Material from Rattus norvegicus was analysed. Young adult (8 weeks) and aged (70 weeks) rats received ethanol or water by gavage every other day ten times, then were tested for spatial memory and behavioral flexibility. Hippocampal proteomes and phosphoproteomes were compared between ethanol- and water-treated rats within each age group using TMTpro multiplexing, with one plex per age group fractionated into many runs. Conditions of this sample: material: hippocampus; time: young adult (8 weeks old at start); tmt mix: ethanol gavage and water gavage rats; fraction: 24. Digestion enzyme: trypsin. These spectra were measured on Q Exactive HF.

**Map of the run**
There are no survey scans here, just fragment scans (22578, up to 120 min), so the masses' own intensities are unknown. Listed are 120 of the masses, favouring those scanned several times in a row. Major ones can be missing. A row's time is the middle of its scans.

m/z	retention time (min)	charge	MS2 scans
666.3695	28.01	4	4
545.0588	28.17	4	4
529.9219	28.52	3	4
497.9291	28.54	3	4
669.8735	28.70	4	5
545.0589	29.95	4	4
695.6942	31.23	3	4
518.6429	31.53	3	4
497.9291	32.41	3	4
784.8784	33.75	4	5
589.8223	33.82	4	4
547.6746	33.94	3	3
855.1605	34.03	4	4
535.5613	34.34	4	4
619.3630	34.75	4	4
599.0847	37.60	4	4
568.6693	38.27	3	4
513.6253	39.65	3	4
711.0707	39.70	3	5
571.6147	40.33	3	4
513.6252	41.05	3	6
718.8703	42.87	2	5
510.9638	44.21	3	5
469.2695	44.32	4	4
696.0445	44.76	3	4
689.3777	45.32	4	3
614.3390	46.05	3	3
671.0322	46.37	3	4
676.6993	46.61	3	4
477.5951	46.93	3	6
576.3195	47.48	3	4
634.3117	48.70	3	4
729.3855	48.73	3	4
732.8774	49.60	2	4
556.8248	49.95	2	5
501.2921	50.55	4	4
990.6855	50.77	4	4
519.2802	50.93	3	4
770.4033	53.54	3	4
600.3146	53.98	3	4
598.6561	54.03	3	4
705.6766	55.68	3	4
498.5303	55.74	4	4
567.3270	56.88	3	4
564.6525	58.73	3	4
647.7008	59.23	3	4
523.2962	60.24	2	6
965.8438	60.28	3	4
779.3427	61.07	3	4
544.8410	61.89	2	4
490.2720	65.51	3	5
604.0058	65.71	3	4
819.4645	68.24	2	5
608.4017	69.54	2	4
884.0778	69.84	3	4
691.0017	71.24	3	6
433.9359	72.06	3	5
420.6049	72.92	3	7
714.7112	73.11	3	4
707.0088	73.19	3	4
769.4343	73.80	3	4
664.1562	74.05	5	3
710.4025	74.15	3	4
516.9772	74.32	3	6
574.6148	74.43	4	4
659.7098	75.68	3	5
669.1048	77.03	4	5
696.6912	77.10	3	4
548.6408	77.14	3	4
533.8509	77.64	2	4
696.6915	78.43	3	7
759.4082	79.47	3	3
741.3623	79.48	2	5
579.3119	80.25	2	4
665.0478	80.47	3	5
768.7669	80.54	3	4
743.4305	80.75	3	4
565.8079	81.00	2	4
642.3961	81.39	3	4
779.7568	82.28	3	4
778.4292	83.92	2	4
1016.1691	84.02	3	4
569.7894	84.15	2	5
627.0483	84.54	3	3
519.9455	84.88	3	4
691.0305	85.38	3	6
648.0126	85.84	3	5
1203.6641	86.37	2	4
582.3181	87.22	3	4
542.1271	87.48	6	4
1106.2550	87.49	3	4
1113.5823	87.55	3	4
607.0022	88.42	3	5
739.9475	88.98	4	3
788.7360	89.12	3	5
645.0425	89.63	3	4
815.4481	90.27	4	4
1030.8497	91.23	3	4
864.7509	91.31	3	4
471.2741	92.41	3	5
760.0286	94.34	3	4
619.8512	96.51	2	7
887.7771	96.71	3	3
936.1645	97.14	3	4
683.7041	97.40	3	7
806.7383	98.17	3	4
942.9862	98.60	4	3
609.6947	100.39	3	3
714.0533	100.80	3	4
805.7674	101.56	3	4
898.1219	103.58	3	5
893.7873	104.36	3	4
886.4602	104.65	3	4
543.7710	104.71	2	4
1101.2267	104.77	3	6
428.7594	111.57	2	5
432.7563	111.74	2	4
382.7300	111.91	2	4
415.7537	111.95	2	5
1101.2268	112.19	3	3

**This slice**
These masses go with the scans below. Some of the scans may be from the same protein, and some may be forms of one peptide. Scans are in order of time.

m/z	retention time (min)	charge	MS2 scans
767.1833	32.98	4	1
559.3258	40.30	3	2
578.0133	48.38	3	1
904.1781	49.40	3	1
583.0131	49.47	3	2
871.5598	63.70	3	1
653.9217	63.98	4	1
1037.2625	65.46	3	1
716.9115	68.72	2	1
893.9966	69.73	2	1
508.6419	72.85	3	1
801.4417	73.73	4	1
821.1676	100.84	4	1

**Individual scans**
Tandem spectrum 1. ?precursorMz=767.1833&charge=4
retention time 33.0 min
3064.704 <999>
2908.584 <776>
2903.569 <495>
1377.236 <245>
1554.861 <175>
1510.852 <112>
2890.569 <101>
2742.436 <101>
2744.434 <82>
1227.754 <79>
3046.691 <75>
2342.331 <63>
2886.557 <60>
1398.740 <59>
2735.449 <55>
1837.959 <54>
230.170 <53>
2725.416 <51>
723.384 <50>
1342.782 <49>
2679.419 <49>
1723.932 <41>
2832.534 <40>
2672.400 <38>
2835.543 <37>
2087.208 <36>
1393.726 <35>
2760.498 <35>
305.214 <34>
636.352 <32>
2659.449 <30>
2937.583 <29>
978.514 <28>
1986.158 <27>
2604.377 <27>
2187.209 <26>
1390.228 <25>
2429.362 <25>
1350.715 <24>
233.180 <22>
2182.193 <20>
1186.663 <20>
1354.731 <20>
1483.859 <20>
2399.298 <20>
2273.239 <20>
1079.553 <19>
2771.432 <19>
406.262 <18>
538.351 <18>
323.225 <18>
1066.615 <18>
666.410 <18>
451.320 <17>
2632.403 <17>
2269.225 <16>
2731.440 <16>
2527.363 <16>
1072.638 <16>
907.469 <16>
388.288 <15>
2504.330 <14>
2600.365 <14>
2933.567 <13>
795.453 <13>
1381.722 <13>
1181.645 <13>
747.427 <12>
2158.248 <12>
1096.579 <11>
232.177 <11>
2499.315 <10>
Annotated peaks: y1 +K[+304.2071] = 451.320; y2 +S = 538.351; y3 +Q = 666.410; y4 +E = 795.453; y5 +K[+304.2071] = 1227.754; y6 +D = 1342.782; y8 +PD = 1554.861; b1 +[+304.2071]-T = 406.262; b3 +TE = 636.352; b4 +S = 723.384; b6 +PS = 907.469; b7 +A = 978.514; b8 +T = 1079.553; b11 +K[+304.2071]PD = 1723.932; b9-H2O++ = 747.427; whole tag = 305.214
Peptide: [+304.2071]-TTESPSATK[+304.2071]PDDK[+304.2071]EQSK[+304.2071]
Reliability: 90%

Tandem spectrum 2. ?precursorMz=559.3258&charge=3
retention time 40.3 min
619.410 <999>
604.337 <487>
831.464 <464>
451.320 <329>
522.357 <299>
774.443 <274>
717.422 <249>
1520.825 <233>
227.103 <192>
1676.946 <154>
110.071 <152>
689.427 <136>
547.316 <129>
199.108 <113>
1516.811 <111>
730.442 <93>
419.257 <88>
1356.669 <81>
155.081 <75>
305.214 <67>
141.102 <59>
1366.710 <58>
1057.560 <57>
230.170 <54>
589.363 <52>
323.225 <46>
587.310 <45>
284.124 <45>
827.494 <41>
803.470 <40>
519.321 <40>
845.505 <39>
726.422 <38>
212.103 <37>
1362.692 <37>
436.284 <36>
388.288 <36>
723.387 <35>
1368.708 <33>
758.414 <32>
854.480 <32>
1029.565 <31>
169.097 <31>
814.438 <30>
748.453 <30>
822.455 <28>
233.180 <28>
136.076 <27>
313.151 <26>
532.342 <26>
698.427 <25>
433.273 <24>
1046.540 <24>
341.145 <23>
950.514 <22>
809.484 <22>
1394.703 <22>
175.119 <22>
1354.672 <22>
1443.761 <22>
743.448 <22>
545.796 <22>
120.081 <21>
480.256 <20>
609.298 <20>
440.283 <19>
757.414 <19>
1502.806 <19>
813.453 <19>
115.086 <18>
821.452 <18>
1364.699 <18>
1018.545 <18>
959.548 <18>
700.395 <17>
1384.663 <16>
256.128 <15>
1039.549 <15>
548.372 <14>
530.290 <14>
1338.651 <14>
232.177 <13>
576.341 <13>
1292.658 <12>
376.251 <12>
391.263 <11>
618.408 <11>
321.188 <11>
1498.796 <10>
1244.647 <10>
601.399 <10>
Annotated peaks: y1 +K[+304.2071] = 451.320; y2 +A = 522.357; y3 +P = 619.410; y4 +E = 748.453; y5 +P = 845.505; y7 +GG = 959.548; b1 +[+304.2071]-N = 419.257; b2 +Q = 547.316; b3 +G = 604.337; b4 +L = 717.422; b5 +G = 774.443; b6 +G = 831.464; b8 +PE = 1057.560; y3-H2O = 601.399; y4-H2O = 730.442; y5-H2O = 827.494; b2-NH3 = 530.290; b3-NH3 = 587.310; b4-NH3 = 700.395; b5-NH3 = 757.414; b6-H2O = 813.453; b6-NH3 = 814.438; b8-H2O = 1039.549; a1 = 391.263; a2 = 519.321; a3 = 576.341; a4 = 689.427; a6 = 803.470; a8 = 1029.565; internal PA-CO = 141.102; internal GP = 155.081; internal PA = 169.097; internal PE-CO = 199.108; internal GGP = 212.103; internal PE = 227.103; internal GPE = 284.124; internal GGPE = 341.145; whole tag = 305.214
Peptide: [+304.2071]-NQGLGGPEPAK[+304.2071]
Reliability: 99%

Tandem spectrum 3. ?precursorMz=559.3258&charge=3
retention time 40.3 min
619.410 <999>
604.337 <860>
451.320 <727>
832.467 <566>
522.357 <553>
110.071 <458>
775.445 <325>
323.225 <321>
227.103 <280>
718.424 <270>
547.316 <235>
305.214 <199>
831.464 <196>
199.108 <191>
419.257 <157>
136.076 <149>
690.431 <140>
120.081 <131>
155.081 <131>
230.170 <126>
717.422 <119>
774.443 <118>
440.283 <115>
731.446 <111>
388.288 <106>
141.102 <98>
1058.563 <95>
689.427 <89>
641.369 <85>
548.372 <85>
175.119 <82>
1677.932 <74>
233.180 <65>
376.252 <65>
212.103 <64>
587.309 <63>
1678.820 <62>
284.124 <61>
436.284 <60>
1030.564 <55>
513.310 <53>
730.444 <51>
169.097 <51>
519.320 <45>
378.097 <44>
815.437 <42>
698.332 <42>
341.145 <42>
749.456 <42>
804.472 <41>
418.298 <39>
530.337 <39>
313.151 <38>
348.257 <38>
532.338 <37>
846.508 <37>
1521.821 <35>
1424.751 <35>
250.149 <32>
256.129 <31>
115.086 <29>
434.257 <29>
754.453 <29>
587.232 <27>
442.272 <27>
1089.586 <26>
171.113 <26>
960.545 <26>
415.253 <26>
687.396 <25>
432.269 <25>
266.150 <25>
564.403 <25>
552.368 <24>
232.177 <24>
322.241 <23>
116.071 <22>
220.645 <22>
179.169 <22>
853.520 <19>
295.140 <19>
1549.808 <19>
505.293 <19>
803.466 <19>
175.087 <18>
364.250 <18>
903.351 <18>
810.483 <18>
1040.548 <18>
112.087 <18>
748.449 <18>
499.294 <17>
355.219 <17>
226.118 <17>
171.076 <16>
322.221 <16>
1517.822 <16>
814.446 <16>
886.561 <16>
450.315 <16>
The same precursor as scan 2 and at about the same time. Shared peaks include scan 2's b3, b4, b5, b6, y1, y2, y3 and y4.
Annotated peaks: y1 +K[+304.2071] = 451.320; y2 +A = 522.357; y3 +P = 619.410; y4 +E = 748.449; b1 +[+304.2071]-N = 419.257; b2 +Q = 547.316; b3 +G = 604.337; b4 +L = 717.422; b5 +G = 774.443; b6 +G = 831.464; y4-H2O = 730.444; b3-NH3 = 587.309; b6-NH3 = 814.446; a2 = 519.320; a4 = 689.427; a6 = 803.466; internal PA-CO = 141.102; internal GP = 155.081; internal PA = 169.097; internal GL = 171.113; internal PE-CO = 199.108; internal GGP = 212.103; internal PE = 227.103; internal GPE = 284.124; internal GGPE = 341.145; whole tag = 305.214
Peptide: [+304.2071]-NQGLGGPEPAK[+304.2071]
Reliability: 99%

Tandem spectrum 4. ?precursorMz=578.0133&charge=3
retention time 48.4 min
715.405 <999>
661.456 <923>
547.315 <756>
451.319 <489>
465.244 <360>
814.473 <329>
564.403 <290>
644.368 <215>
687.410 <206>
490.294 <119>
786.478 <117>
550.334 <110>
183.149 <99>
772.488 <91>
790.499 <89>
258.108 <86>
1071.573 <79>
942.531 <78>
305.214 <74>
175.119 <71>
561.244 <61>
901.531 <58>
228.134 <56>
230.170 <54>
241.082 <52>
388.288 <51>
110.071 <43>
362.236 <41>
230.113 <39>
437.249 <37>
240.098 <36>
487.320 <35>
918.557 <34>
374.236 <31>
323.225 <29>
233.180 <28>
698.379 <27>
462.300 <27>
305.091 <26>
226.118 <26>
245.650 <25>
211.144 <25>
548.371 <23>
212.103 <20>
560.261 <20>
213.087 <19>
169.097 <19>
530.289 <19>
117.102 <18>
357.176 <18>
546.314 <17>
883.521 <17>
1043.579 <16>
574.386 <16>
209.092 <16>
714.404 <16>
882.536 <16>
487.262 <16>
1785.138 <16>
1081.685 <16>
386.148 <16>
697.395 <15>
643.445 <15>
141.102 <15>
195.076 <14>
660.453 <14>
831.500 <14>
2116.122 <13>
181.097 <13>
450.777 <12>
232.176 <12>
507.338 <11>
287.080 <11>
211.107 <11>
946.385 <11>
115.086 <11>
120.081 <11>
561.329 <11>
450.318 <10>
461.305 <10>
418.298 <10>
Annotated peaks: y1 +K[+304.2071] = 451.319; y2 +L = 564.403; y3 +P = 661.456; y4 +E = 790.499; y5 +Q = 918.557; b1 +[+304.2071]-G = 362.236; b2 +Q = 490.294; b3 +G = 547.315; b4 +P = 644.368; b5 +A = 715.405; b6 +V = 814.473; b7 +Q = 942.531; b8 +E = 1071.573; y3-H2O = 643.445; y4-H2O = 772.488; y5-NH3 = 901.531; y5-H2O++ = 450.777; b3-NH3 = 530.289; b5-H2O = 697.395; b5-NH3 = 698.379; a2 = 462.300; a5 = 687.410; a6 = 786.478; a8 = 1043.579; internal PA-CO = 141.102; internal PA = 169.097; internal PL-CO = 183.149; internal PL = 211.144; internal GPA = 226.118; internal VQ = 228.134; internal QE-CO = 230.113; internal QE-H2O = 240.098; internal QE = 258.108; internal VQE = 357.176; whole tag = 305.214
Peptide: [+304.2071]-GQGPAVQEPLK[+304.2071]
Reliability: 99%

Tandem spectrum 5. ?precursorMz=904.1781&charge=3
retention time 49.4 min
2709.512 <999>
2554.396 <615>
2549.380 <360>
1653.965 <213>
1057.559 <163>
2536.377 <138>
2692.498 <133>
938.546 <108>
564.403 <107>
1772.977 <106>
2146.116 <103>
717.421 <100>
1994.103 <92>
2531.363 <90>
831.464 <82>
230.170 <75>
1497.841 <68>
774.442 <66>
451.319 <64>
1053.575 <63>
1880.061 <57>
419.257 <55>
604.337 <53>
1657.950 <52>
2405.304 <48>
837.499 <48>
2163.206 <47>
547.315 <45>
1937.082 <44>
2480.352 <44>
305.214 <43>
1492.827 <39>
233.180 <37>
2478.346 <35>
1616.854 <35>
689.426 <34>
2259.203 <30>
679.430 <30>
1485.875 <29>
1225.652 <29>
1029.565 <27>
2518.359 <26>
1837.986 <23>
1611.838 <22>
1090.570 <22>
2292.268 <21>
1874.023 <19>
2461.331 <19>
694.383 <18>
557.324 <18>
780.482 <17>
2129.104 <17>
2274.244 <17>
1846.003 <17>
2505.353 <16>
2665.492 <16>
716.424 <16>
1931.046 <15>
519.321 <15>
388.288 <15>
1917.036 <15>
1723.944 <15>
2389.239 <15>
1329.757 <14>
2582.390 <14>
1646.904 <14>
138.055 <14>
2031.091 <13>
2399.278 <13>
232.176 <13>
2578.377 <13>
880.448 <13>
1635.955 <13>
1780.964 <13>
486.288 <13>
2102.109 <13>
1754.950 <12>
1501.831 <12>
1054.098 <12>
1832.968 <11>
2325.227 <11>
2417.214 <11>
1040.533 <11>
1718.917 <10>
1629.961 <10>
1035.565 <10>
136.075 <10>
Compared with scan 2, this peptide measures about 1034.56 Da heavier. Shared peaks include scan 2's b1, b2, b3, b4, b5, b6, b8 and y1. Moved by the same mass: scan 2's y3 to 1653.965 (y10 here), y5 to 1880.061 (y12 here), y7 to 1994.103 (y14 here).
Annotated peaks: y1 +K[+304.2071] = 451.319; y2 +L = 564.403; y3 +D = 679.430; y4 +T = 780.482; y5 +G = 837.499; y6 +T = 938.546; y7 +D = 1053.575; y8 +K[+304.2071] = 1485.875; y10 +PA = 1653.965; y12 +PE = 1880.061; y13 +G = 1937.082; y14 +G = 1994.103; y15++ +L = 1054.098; y17 +QG = 2292.268; b1 +[+304.2071]-N = 419.257; b2 +Q = 547.315; b3 +G = 604.337; b4 +L = 717.421; b5 +G = 774.442; b6 +G = 831.464; b8 +PE = 1057.559; b10 +PA = 1225.652; b11 +K[+304.2071] = 1657.950; b12 +D = 1772.977; b13 +T = 1874.023; b14 +G = 1931.046; y7-H2O = 1035.565; y10-H2O = 1635.955; y17-H2O = 2274.244; b8-NH3 = 1040.533; b16-H2O = 2129.104; a2 = 519.321; a4 = 689.426; a8 = 1029.565; a11 = 1629.961; internal PAK[+304.2071]D = 716.424; whole tag = 305.214
Peptide: [+304.2071]-NQGLGGPEPAK[+304.2071]DTGTDLK[+304.2071]
Reliability: 99%

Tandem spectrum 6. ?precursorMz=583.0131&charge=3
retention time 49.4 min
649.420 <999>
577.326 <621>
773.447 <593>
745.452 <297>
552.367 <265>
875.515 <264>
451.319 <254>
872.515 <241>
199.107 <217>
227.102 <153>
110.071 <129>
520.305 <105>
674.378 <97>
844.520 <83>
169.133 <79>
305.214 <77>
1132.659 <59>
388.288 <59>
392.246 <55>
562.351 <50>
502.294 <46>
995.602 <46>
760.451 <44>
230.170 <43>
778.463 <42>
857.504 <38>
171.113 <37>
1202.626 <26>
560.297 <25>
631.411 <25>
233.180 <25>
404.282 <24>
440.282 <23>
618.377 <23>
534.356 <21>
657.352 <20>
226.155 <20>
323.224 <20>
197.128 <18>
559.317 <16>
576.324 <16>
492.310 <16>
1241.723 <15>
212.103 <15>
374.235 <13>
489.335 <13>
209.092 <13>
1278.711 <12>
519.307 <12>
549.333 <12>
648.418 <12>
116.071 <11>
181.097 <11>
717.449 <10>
Annotated peaks: y1 +K[+304.2071] = 451.319; y2 +T = 552.367; y3 +P = 649.420; y4 +E = 778.463; y5 +P = 875.515; b1 +[+304.2071]-S = 392.246; b2 +Q = 520.305; b3 +G = 577.326; b4 +P = 674.378; b5 +V = 773.447; b6 +V = 872.515; y2-H2O = 534.356; y3-H2O = 631.411; y4-H2O = 760.451; y5-H2O = 857.504; b2-H2O = 502.294; b3-H2O = 559.317; b3-NH3 = 560.297; b4-NH3 = 657.352; b10-H2O = 1278.711; a2 = 492.310; a3 = 549.333; a5 = 745.452; a6 = 844.520; internal PV-CO = 169.133; internal PT-CO = 171.113; internal PT-H2O = 181.097; internal PV = 197.128; internal PT = 199.107; internal PE-H2O = 209.092; internal PE = 227.102; whole tag = 305.214
Peptide: [+304.2071]-SQGPVVPEPTK[+304.2071]
Reliability: 99%

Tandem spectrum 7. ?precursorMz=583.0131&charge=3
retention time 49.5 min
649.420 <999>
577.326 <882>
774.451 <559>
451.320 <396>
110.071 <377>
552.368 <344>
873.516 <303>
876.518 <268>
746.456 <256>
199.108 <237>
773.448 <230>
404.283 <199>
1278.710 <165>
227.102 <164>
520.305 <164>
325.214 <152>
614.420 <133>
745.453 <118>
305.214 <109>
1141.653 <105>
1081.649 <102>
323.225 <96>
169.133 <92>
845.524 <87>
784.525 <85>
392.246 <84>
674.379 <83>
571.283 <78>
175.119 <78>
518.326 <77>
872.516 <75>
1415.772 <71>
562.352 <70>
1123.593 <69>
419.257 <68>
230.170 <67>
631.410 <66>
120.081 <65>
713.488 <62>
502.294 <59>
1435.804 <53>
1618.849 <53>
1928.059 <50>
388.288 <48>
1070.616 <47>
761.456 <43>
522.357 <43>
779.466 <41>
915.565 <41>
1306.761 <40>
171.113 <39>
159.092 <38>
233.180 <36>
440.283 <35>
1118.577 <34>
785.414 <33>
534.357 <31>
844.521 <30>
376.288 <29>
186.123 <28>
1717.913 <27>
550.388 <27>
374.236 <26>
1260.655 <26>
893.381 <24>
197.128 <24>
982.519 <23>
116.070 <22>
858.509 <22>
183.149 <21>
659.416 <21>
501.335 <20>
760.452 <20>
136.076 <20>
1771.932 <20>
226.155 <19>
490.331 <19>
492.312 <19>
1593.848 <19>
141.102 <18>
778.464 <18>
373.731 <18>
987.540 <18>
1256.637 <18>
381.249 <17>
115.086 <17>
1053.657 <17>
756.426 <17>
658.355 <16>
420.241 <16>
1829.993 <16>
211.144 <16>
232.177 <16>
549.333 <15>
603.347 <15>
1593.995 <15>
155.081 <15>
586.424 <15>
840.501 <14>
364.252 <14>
The same precursor as scan 6 and at about the same time. Recurring here: scan 6's b3, b4, b5, b6, y1, y2, y3 and y4.
Annotated peaks: y1 +K[+304.2071] = 451.320; y2 +T = 552.368; y3 +P = 649.420; y3++ = 325.214; y4 +E = 778.464; b1 +[+304.2071]-S = 392.246; b2 +Q = 520.305; b3 +G = 577.326; b4 +P = 674.379; b5 +V = 773.448; b6 +V = 872.516; y2-H2O = 534.357; y3-H2O = 631.410; y4-H2O = 760.452; b2-H2O = 502.294; b5-NH3 = 756.426; b10-H2O = 1278.710; a1 = 364.252; a2 = 492.312; a3 = 549.333; a5 = 745.453; a6 = 844.521; internal GP = 155.081; internal PV-CO = 169.133; internal PT-CO = 171.113; internal PV = 197.128; internal PT = 199.108; internal PE = 227.102; whole tag = 305.214
Peptide: [+304.2071]-SQGPVVPEPTK[+304.2071]
Reliability: 99%

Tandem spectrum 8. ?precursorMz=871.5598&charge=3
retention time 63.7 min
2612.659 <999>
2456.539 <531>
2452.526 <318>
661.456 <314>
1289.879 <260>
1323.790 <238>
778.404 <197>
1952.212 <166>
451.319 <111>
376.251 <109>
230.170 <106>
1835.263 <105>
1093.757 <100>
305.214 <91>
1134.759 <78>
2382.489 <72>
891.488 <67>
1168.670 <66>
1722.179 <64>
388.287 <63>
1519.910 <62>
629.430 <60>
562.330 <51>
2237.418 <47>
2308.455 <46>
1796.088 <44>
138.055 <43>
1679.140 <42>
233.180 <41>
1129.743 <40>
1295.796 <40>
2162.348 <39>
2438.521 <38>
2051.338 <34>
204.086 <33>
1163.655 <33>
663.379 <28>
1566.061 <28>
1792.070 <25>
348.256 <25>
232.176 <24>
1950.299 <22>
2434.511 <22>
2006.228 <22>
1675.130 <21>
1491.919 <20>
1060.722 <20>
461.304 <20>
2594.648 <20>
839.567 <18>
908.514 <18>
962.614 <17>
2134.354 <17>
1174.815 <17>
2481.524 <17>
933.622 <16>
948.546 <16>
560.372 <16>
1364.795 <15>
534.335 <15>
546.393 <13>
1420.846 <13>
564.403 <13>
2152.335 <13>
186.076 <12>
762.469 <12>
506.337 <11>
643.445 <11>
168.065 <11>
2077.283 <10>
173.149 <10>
Annotated peaks: y1 +K[+304.2071] = 451.319; y2 +I = 564.403; y3 +P = 661.456; y4 +K[+304.2071] = 1093.757; y6 +PV = 1289.879; y7 +K[+304.2071] = 1722.179; y8 +I = 1835.263; y9 +D = 1950.299; y10 +T = 2051.338; y11 +W = 2237.418; b1 +[+304.2071]-A = 376.251; b2 +W = 562.330; b3 +T = 663.379; b4 +D = 778.404; b5 +I = 891.488; b6 +K[+304.2071] = 1323.790; b7 +P = 1420.846; b8 +V = 1519.910; b9 +K[+304.2071] = 1952.212; b11 +PI = 2162.348; y2-H2O = 546.393; y3-H2O = 643.445; a1 = 348.256; a2 = 534.335; a6 = 1295.796; a8 = 1491.919; a11 = 2134.354; p = 2612.659; internal K[+304.2071]PV = 629.430; internal TDIK[+304.2071] = 762.469; internal PVK[+304.2071]PI = 839.567; whole tag = 305.214
Peptide: [+304.2071]-AWTDIK[+304.2071]PVK[+304.2071]PIK[+304.2071]
Reliability: 99%

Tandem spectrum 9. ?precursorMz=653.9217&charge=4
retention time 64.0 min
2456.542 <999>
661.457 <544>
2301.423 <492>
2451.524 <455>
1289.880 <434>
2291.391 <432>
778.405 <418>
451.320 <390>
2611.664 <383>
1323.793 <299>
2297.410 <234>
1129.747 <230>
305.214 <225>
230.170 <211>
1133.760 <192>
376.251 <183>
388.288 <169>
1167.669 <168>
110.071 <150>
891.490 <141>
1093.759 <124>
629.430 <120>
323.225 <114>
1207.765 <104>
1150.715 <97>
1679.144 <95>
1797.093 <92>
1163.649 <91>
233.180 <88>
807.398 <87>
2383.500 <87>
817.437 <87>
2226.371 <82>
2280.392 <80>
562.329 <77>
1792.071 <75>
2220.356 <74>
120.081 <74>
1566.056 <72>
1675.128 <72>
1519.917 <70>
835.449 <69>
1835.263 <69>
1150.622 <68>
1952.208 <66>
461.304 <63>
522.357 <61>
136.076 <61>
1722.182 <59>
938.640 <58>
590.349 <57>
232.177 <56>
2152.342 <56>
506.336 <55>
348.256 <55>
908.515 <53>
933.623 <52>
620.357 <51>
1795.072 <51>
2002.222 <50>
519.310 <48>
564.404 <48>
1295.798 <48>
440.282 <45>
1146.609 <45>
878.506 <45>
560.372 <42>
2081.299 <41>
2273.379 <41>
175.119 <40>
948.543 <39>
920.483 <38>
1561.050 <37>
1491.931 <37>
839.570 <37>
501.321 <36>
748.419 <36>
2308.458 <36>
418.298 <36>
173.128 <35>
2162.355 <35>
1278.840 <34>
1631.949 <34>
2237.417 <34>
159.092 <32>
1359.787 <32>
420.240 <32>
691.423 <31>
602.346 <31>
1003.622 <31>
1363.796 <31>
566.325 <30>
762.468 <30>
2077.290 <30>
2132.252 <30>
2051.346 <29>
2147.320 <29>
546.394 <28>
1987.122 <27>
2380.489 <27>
The same neutral mass as scan 8, at another charge and at about the same time. Shared peaks include scan 8's y2, y3, y4, y6, y7, y8, y10 and y11.
Annotated peaks: y1 +K[+304.2071] = 451.320; y2 +I = 564.404; y3 +P = 661.457; y4 +K[+304.2071] = 1093.759; y6 +PV = 1289.880; y7 +K[+304.2071] = 1722.182; y8 +I = 1835.263; y10 +TD = 2051.346; y11 +W = 2237.417; b1 +[+304.2071]-A = 376.251; b2 +W = 562.329; b4 +TD = 778.405; b5 +I = 891.490; b6 +K[+304.2071] = 1323.793; b8 +PV = 1519.917; b9 +K[+304.2071] = 1952.208; b11 +PI = 2162.355; y2-H2O = 546.394; a1 = 348.256; a6 = 1295.798; internal K[+304.2071]PV = 629.430; internal TDIK[+304.2071] = 762.468; internal PVK[+304.2071]PI = 839.570; immonium W = 159.092; whole tag = 305.214
Peptide: [+304.2071]-AWTDIK[+304.2071]PVK[+304.2071]PIK[+304.2071]
Reliability: 99%

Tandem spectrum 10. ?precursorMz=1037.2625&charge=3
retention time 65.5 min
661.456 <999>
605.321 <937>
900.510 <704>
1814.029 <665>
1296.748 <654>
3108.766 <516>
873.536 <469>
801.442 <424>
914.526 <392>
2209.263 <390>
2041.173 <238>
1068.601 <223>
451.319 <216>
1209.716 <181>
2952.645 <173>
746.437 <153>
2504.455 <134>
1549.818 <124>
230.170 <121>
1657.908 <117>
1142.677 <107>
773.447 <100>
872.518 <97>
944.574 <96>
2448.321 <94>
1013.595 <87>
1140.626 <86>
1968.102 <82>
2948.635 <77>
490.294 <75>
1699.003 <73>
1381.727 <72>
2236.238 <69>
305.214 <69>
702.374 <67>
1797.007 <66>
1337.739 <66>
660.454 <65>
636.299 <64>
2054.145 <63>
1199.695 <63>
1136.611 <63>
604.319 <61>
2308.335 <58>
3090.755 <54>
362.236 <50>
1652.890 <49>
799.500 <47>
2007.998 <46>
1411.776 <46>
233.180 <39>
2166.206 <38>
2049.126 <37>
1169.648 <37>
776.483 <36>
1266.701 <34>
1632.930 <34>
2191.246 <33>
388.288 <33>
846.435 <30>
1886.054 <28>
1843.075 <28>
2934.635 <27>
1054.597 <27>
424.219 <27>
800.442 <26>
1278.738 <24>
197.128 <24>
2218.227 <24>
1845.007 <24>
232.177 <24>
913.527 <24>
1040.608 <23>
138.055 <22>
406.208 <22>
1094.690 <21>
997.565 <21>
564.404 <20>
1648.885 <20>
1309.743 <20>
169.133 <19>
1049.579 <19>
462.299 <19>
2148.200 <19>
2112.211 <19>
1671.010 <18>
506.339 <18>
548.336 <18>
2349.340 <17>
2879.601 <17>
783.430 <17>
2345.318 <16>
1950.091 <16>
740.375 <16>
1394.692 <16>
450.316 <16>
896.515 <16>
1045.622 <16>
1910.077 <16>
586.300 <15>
Annotated peaks: y1 +K[+304.2071] = 451.319; y2 +L = 564.404; y3 +P = 661.456; y4 +D = 776.483; y5 +P = 873.536; y6 +A = 944.574; y7 +T = 1045.622; y8 +P = 1142.677; y9 +G = 1199.695; y10 +P = 1296.748; y11 +D = 1411.776; b1 +[+304.2071]-G = 362.236; b2 +Q = 490.294; b3 +D = 605.321; b4 +P = 702.374; b5 +V = 801.442; b6 +V = 900.510; b7 +P = 997.565; b8 +A = 1068.601; b10 +PT = 1266.701; b11 +K[+304.2071] = 1699.003; b12 +D = 1814.029; b14 +PG = 1968.102; b16 +PT = 2166.206; y10-H2O = 1278.738; b5-H2O = 783.430; b12-NH3 = 1797.007; b14-H2O = 1950.091; b16-H2O = 2148.200; a2 = 462.299; a5 = 773.447; a6 = 872.518; a8 = 1040.608; a11 = 1671.010; internal PV-CO = 169.133; internal PV = 197.128; internal PGPTA = 424.219; internal K[+304.2071]D = 548.336; internal PTK[+304.2071]D = 746.437; internal PAPTK[+304.2071] = 799.500; internal PAPTK[+304.2071]D = 914.526; whole tag = 305.214
Peptide: [+304.2071]-GQDPVVPAPTK[+304.2071]DPGPTAPDPLK[+304.2071]
Reliability: 99%

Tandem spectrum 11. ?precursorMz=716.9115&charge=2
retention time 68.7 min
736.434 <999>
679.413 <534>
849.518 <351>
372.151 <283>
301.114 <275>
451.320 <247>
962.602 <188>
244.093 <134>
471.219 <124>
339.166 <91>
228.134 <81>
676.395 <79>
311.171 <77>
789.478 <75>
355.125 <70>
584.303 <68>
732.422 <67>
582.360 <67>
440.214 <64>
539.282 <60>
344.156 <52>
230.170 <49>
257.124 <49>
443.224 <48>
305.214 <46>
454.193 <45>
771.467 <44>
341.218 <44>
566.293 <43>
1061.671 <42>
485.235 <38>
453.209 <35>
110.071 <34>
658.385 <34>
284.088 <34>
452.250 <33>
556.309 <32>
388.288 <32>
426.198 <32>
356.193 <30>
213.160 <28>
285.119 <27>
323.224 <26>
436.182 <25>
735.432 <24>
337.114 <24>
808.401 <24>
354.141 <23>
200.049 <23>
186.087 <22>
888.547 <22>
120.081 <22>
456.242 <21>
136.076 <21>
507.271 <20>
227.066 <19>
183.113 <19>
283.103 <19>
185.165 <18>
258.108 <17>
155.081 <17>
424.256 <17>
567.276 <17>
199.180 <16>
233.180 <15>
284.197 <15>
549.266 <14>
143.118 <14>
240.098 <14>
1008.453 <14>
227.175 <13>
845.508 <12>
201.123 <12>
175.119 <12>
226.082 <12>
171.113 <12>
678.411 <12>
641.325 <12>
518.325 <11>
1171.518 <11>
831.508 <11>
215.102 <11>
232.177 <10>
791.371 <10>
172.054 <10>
Annotated peaks: y1 +K[+304.2071] = 451.320; y2 +M = 582.360; y3 +P = 679.413; y4 +G = 736.434; y5 +L = 849.518; y6 +L = 962.602; y7 +V = 1061.671; b2 +DQ = 244.093; b3 +G = 301.114; b4 +A = 372.151; b5 +V = 471.219; b6 +L = 584.303; b2-H2O = 226.082; b2-NH3 = 227.066; b3-H2O = 283.103; b3-NH3 = 284.088; b4-H2O = 354.141; b4-NH3 = 355.125; b5-H2O = 453.209; b5-NH3 = 454.193; b6-H2O = 566.293; b6-NH3 = 567.276; a4 = 344.156; a5 = 443.224; a6 = 556.309; internal AV-CO = 143.118; internal GP = 155.081; internal AV = 171.113; internal VL-CO = 185.165; internal QG = 186.087; internal LL-CO = 199.180; internal VL = 213.160; internal LL = 227.175; internal GAV = 228.134; internal QGA = 257.124; internal AVL = 284.197; internal GAVL = 341.218; internal QGAV = 356.193; whole tag = 305.214
Peptide: DQGAVLLGPMK[+304.2071]
Reliability: 99%

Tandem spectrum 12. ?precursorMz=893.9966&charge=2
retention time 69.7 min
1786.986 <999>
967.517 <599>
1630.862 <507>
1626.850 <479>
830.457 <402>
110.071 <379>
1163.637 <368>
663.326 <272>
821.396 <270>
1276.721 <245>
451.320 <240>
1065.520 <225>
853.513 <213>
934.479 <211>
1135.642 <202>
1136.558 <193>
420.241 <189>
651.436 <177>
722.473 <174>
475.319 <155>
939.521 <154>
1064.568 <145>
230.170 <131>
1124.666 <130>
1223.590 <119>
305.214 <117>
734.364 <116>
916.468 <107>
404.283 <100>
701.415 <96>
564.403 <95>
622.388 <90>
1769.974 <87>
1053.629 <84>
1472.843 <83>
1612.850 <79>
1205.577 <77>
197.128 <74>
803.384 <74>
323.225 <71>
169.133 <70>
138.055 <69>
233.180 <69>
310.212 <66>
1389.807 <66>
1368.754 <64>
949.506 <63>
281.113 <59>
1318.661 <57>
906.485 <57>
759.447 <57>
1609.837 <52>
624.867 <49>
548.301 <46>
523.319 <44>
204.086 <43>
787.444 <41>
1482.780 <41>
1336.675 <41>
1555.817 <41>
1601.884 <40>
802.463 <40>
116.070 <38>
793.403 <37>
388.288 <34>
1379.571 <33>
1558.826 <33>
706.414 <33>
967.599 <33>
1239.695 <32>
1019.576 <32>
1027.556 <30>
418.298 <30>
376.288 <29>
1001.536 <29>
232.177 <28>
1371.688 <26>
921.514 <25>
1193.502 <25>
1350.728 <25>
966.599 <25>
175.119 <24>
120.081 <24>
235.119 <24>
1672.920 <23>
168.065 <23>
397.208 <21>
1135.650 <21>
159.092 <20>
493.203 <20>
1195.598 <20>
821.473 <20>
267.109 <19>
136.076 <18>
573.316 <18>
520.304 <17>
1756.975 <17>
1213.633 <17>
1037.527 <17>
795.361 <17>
Annotated peaks: y1 +K[+304.2071] = 451.320; y2 +L = 564.403; y3 +S = 651.436; y4 +A = 722.473; y5 +M = 853.513; y6 +I = 966.599; y7 +S = 1053.629; y8 +A = 1124.666; y9 +N[+0.9840] = 1239.695; b1 +[+304.2071]-D = 420.241; b2 +Q = 548.301; b3 +N[+0.9840] = 663.326; b4 +A = 734.364; b5 +S = 821.396; b6 +I = 934.479; b7 +M = 1065.520; b8 +A = 1136.558; b9 +S = 1223.590; b10 +L = 1336.675; y10-NH3 = 1350.728; b5-H2O = 803.384; b6-H2O = 916.468; b9-H2O = 1205.577; b10-H2O = 1318.661; a2 = 520.304; a5 = 793.403; a6 = 906.485; a7 = 1037.527; a9 = 1195.598; p = 1786.986; whole tag = 305.214
Peptide: [+304.2071]-DQN[+0.9840]ASIMASLK[+304.2071]
Reliability: 99%

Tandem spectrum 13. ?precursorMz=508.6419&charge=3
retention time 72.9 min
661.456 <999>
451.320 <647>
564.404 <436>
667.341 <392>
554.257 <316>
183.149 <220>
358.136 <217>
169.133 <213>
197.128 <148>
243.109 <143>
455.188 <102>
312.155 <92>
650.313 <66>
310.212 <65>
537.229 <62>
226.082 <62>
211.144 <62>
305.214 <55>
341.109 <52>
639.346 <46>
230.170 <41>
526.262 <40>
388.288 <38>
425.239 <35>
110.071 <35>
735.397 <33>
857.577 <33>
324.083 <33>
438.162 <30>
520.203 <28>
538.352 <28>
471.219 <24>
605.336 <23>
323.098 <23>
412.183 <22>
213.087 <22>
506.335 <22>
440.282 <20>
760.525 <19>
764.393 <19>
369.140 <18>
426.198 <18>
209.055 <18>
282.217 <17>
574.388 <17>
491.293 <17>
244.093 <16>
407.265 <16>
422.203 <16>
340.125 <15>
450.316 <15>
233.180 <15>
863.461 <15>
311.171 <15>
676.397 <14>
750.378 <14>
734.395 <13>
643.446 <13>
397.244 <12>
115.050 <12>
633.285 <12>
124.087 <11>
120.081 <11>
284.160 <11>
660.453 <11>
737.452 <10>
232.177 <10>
Annotated peaks: y1 +K[+304.2071] = 451.320; y2 +L = 564.404; y3 +P = 661.456; y4 +V = 760.525; y5 +P = 857.577; b2 +NQ = 243.109; b3 +D = 358.136; b4 +P = 455.188; b5 +V = 554.257; b6 +I = 667.341; b7 +P = 764.393; b8 +V = 863.461; y3-H2O = 643.446; b2-NH3 = 226.082; b3-H2O = 340.125; b3-NH3 = 341.109; b4-NH3 = 438.162; b5-NH3 = 537.229; b6-NH3 = 650.313; a5 = 526.262; a6 = 639.346; internal PV-CO = 169.133; internal IP-CO = 183.149; internal PV = 197.128; internal IP = 211.144; internal DP = 213.087; internal QD = 244.093; internal PVI = 310.212; internal DPV = 312.155; internal PVIP = 407.265; internal DPVI = 425.239; internal PVIPV = 506.335; whole tag = 305.214
Peptide: NQDPVIPVPLK[+304.2071]
Reliability: 99%

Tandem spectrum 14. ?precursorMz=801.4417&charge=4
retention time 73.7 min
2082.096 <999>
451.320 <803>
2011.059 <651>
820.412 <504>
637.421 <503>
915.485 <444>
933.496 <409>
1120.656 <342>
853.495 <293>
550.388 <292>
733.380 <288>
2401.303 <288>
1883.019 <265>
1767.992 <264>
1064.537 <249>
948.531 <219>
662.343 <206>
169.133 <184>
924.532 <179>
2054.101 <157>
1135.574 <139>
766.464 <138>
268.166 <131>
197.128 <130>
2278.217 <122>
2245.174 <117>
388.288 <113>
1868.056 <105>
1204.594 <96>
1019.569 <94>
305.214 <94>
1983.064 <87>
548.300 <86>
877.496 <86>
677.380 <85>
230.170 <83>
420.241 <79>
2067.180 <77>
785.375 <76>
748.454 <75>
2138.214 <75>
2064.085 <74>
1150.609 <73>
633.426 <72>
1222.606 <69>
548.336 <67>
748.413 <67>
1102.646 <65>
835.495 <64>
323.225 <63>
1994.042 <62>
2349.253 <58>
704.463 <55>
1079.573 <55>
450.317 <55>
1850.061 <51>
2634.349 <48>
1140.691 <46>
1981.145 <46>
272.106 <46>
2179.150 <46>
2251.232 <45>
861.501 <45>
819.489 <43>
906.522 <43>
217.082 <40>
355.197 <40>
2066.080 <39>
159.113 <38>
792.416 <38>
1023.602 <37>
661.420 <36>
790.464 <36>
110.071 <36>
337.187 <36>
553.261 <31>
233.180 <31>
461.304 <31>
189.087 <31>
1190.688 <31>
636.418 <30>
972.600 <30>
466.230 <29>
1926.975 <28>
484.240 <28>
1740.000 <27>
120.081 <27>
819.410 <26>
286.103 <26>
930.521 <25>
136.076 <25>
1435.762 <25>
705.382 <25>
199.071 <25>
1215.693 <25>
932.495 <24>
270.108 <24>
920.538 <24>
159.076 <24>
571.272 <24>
Relative to scan 12, the neutral mass is about 1415.76 Da heavier. Shared peaks include that scan's b1, b2 and y1.
Annotated peaks: y1 +K[+304.2071] = 451.320; y2 +V = 550.388; y3 +S = 637.421; y4 +E = 766.464; y5 +S = 853.495; y6 +A = 924.532; y7 +V = 1023.602; y8 +P = 1120.656; y11 +N[+0.9840]EA = 1435.762; y12 +K[+304.2071] = 1868.056; y13 +L = 1981.145; b1 +[+304.2071]-D = 420.241; b2 +Q = 548.300; b3 +N = 662.343; b4 +A = 733.380; b5 +S = 820.412; b6 +I = 933.496; b7 +M = 1064.537; b8 +A = 1135.574; b9 +S = 1222.606; b11 +LK[+304.2071] = 1767.992; b12 +N[+0.9840] = 1883.019; y4-H2O = 748.454; y6-H2O = 906.522; y8-H2O = 1102.646; y12-H2O = 1850.061; b6-H2O = 915.485; b9-H2O = 1204.594; b13-H2O = 1994.042; b14-NH3 = 2066.080; a4 = 705.382; a5 = 792.416; a11 = 1740.000; internal AS = 159.076; internal PV-CO = 169.133; internal SE-CO = 189.087; internal PV = 197.128; internal SE-H2O = 199.071; internal SE = 217.082; internal APV = 268.166; internal PVAS = 355.197; internal PVASE = 484.240; internal K[+304.2071]N[+0.9840] = 548.336; internal PVASES = 571.272; internal SLK[+304.2071] = 633.426; internal LK[+304.2071]N[+0.9840] = 661.420; internal K[+304.2071]N[+0.9840]E = 677.380; internal ASLK[+304.2071] = 704.463; internal K[+304.2071]N[+0.9840]EA = 748.413; internal LK[+304.2071]N[+0.9840]E = 790.464; whole tag = 305.214
Peptide: [+304.2071]-DQNASIMASLK[+304.2071]N[+0.9840]EAPVASESVK[+304.2071]
Reliability: 98%

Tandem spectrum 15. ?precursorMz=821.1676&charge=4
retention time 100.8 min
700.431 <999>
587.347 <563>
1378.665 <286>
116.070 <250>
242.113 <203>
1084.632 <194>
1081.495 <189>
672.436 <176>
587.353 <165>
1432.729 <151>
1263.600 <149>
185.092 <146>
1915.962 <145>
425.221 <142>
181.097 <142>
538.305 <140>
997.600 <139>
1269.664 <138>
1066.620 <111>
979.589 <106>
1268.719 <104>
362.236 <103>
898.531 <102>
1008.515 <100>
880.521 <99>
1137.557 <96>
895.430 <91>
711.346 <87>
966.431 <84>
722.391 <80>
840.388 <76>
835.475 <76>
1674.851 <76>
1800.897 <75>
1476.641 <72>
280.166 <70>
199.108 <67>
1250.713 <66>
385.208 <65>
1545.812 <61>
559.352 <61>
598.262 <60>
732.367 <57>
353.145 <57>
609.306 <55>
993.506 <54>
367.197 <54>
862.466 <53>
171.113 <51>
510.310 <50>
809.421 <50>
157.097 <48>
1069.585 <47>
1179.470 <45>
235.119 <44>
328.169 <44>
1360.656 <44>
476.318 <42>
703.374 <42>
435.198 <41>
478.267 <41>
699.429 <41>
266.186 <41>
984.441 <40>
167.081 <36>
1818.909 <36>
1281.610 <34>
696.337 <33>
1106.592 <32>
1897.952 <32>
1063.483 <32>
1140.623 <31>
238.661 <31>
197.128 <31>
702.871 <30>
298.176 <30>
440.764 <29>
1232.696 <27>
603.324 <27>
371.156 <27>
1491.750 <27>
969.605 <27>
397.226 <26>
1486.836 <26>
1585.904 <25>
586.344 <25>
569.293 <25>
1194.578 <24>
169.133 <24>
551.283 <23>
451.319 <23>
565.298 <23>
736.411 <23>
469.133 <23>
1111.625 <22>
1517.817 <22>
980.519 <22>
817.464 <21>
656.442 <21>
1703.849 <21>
Annotated peaks: y1 +P = 116.070; y4 +EGS[+79.9663] = 469.133; y10 = 1179.470; y13 +PTV = 1476.641; b1 +[+304.2071]-G = 362.236; b3 +PQ = 587.347; b4 +L = 700.431; b6 +PT = 898.531; b7 +V = 997.600; b8 +S = 1084.632; b10 +PS = 1268.719; y2-H3PO4 = 185.092; y3-H3PO4 = 242.113; y4-H3PO4 = 371.156; y9-H3PO4 = 984.441; y10-H3PO4 = 1081.495; y12-H3PO4 = 1281.610; y13-H3PO4 = 1378.665; y14-H3PO4 = 1491.750; y17-H3PO4 = 1818.909; y18-H3PO4 = 1915.962; b6-H2O = 880.521; b7-H2O = 979.589; b8-H2O = 1066.620; b10-H2O = 1250.713; a3 = 559.352; a4 = 672.436; a7 = 969.605; internal PV-CO = 169.133; internal PT-CO = 171.113; internal PT-H2O = 181.097; internal PV = 197.128; internal PT = 199.108; internal PH = 235.119; internal PTV-H2O = 280.166; internal PTV = 298.176; internal PVM = 328.169; internal PTVS = 385.208; internal PPVM = 425.221; internal PHAE = 435.198; internal PSPPV = 478.267; internal PPVMI = 538.305; internal PTVSPS = 569.293; internal PHAEY = 598.262; internal PTVPHA = 603.324; internal PSPPVM = 609.306; internal PHAEYI = 711.346
Peptide: [+304.2071]-GPQLPTVSPSPPVMIPTVPHAEYIEGS[+79.9663]P
Reliability: 98%

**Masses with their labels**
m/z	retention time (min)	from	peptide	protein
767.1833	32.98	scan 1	[+304.2071]-TTESPSATK[+304.2071]PDDK[+304.2071]EQSK[+304.2071]	Map6
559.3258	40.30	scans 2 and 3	[+304.2071]-NQGLGGPEPAK[+304.2071]	Map6
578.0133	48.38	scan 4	[+304.2071]-GQGPAVQEPLK[+304.2071]	Map6
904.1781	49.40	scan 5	[+304.2071]-NQGLGGPEPAK[+304.2071]DTGTDLK[+304.2071]	Map6
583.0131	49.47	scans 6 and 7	[+304.2071]-SQGPVVPEPTK[+304.2071]	Map6
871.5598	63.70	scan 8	[+304.2071]-AWTDIK[+304.2071]PVK[+304.2071]PIK[+304.2071]	Map6
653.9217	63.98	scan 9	[+304.2071]-AWTDIK[+304.2071]PVK[+304.2071]PIK[+304.2071]	Map6
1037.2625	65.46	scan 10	[+304.2071]-GQDPVVPAPTK[+304.2071]DPGPTAPDPLK[+304.2071]	Map6
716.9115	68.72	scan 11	DQGAVLLGPMK[+304.2071]	Map6
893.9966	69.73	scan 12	[+304.2071]-DQN[+0.9840]ASIMASLK[+304.2071]	Map6
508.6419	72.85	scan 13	NQDPVIPVPLK[+304.2071]	Map6
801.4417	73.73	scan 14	[+304.2071]-DQNASIMASLK[+304.2071]N[+0.9840]EAPVASESVK[+304.2071]	Map6
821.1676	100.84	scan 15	[+304.2071]-GPQLPTVSPSPPVMIPTVPHAEYIEGS[+79.9663]P	Map6

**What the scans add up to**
- Scans 1, 2, 3, 4, 5, 6, 7, 8, 9, 10, 11, 12, 13, 14 and 15: 12 peptides of Microtubule-associated protein 6 (Map6, Q63560). These scans cover residues 482-493, 587-603, 646-656, 690-700, 791-830, 842-852, 887-919 and 925-952 of its 952 residues.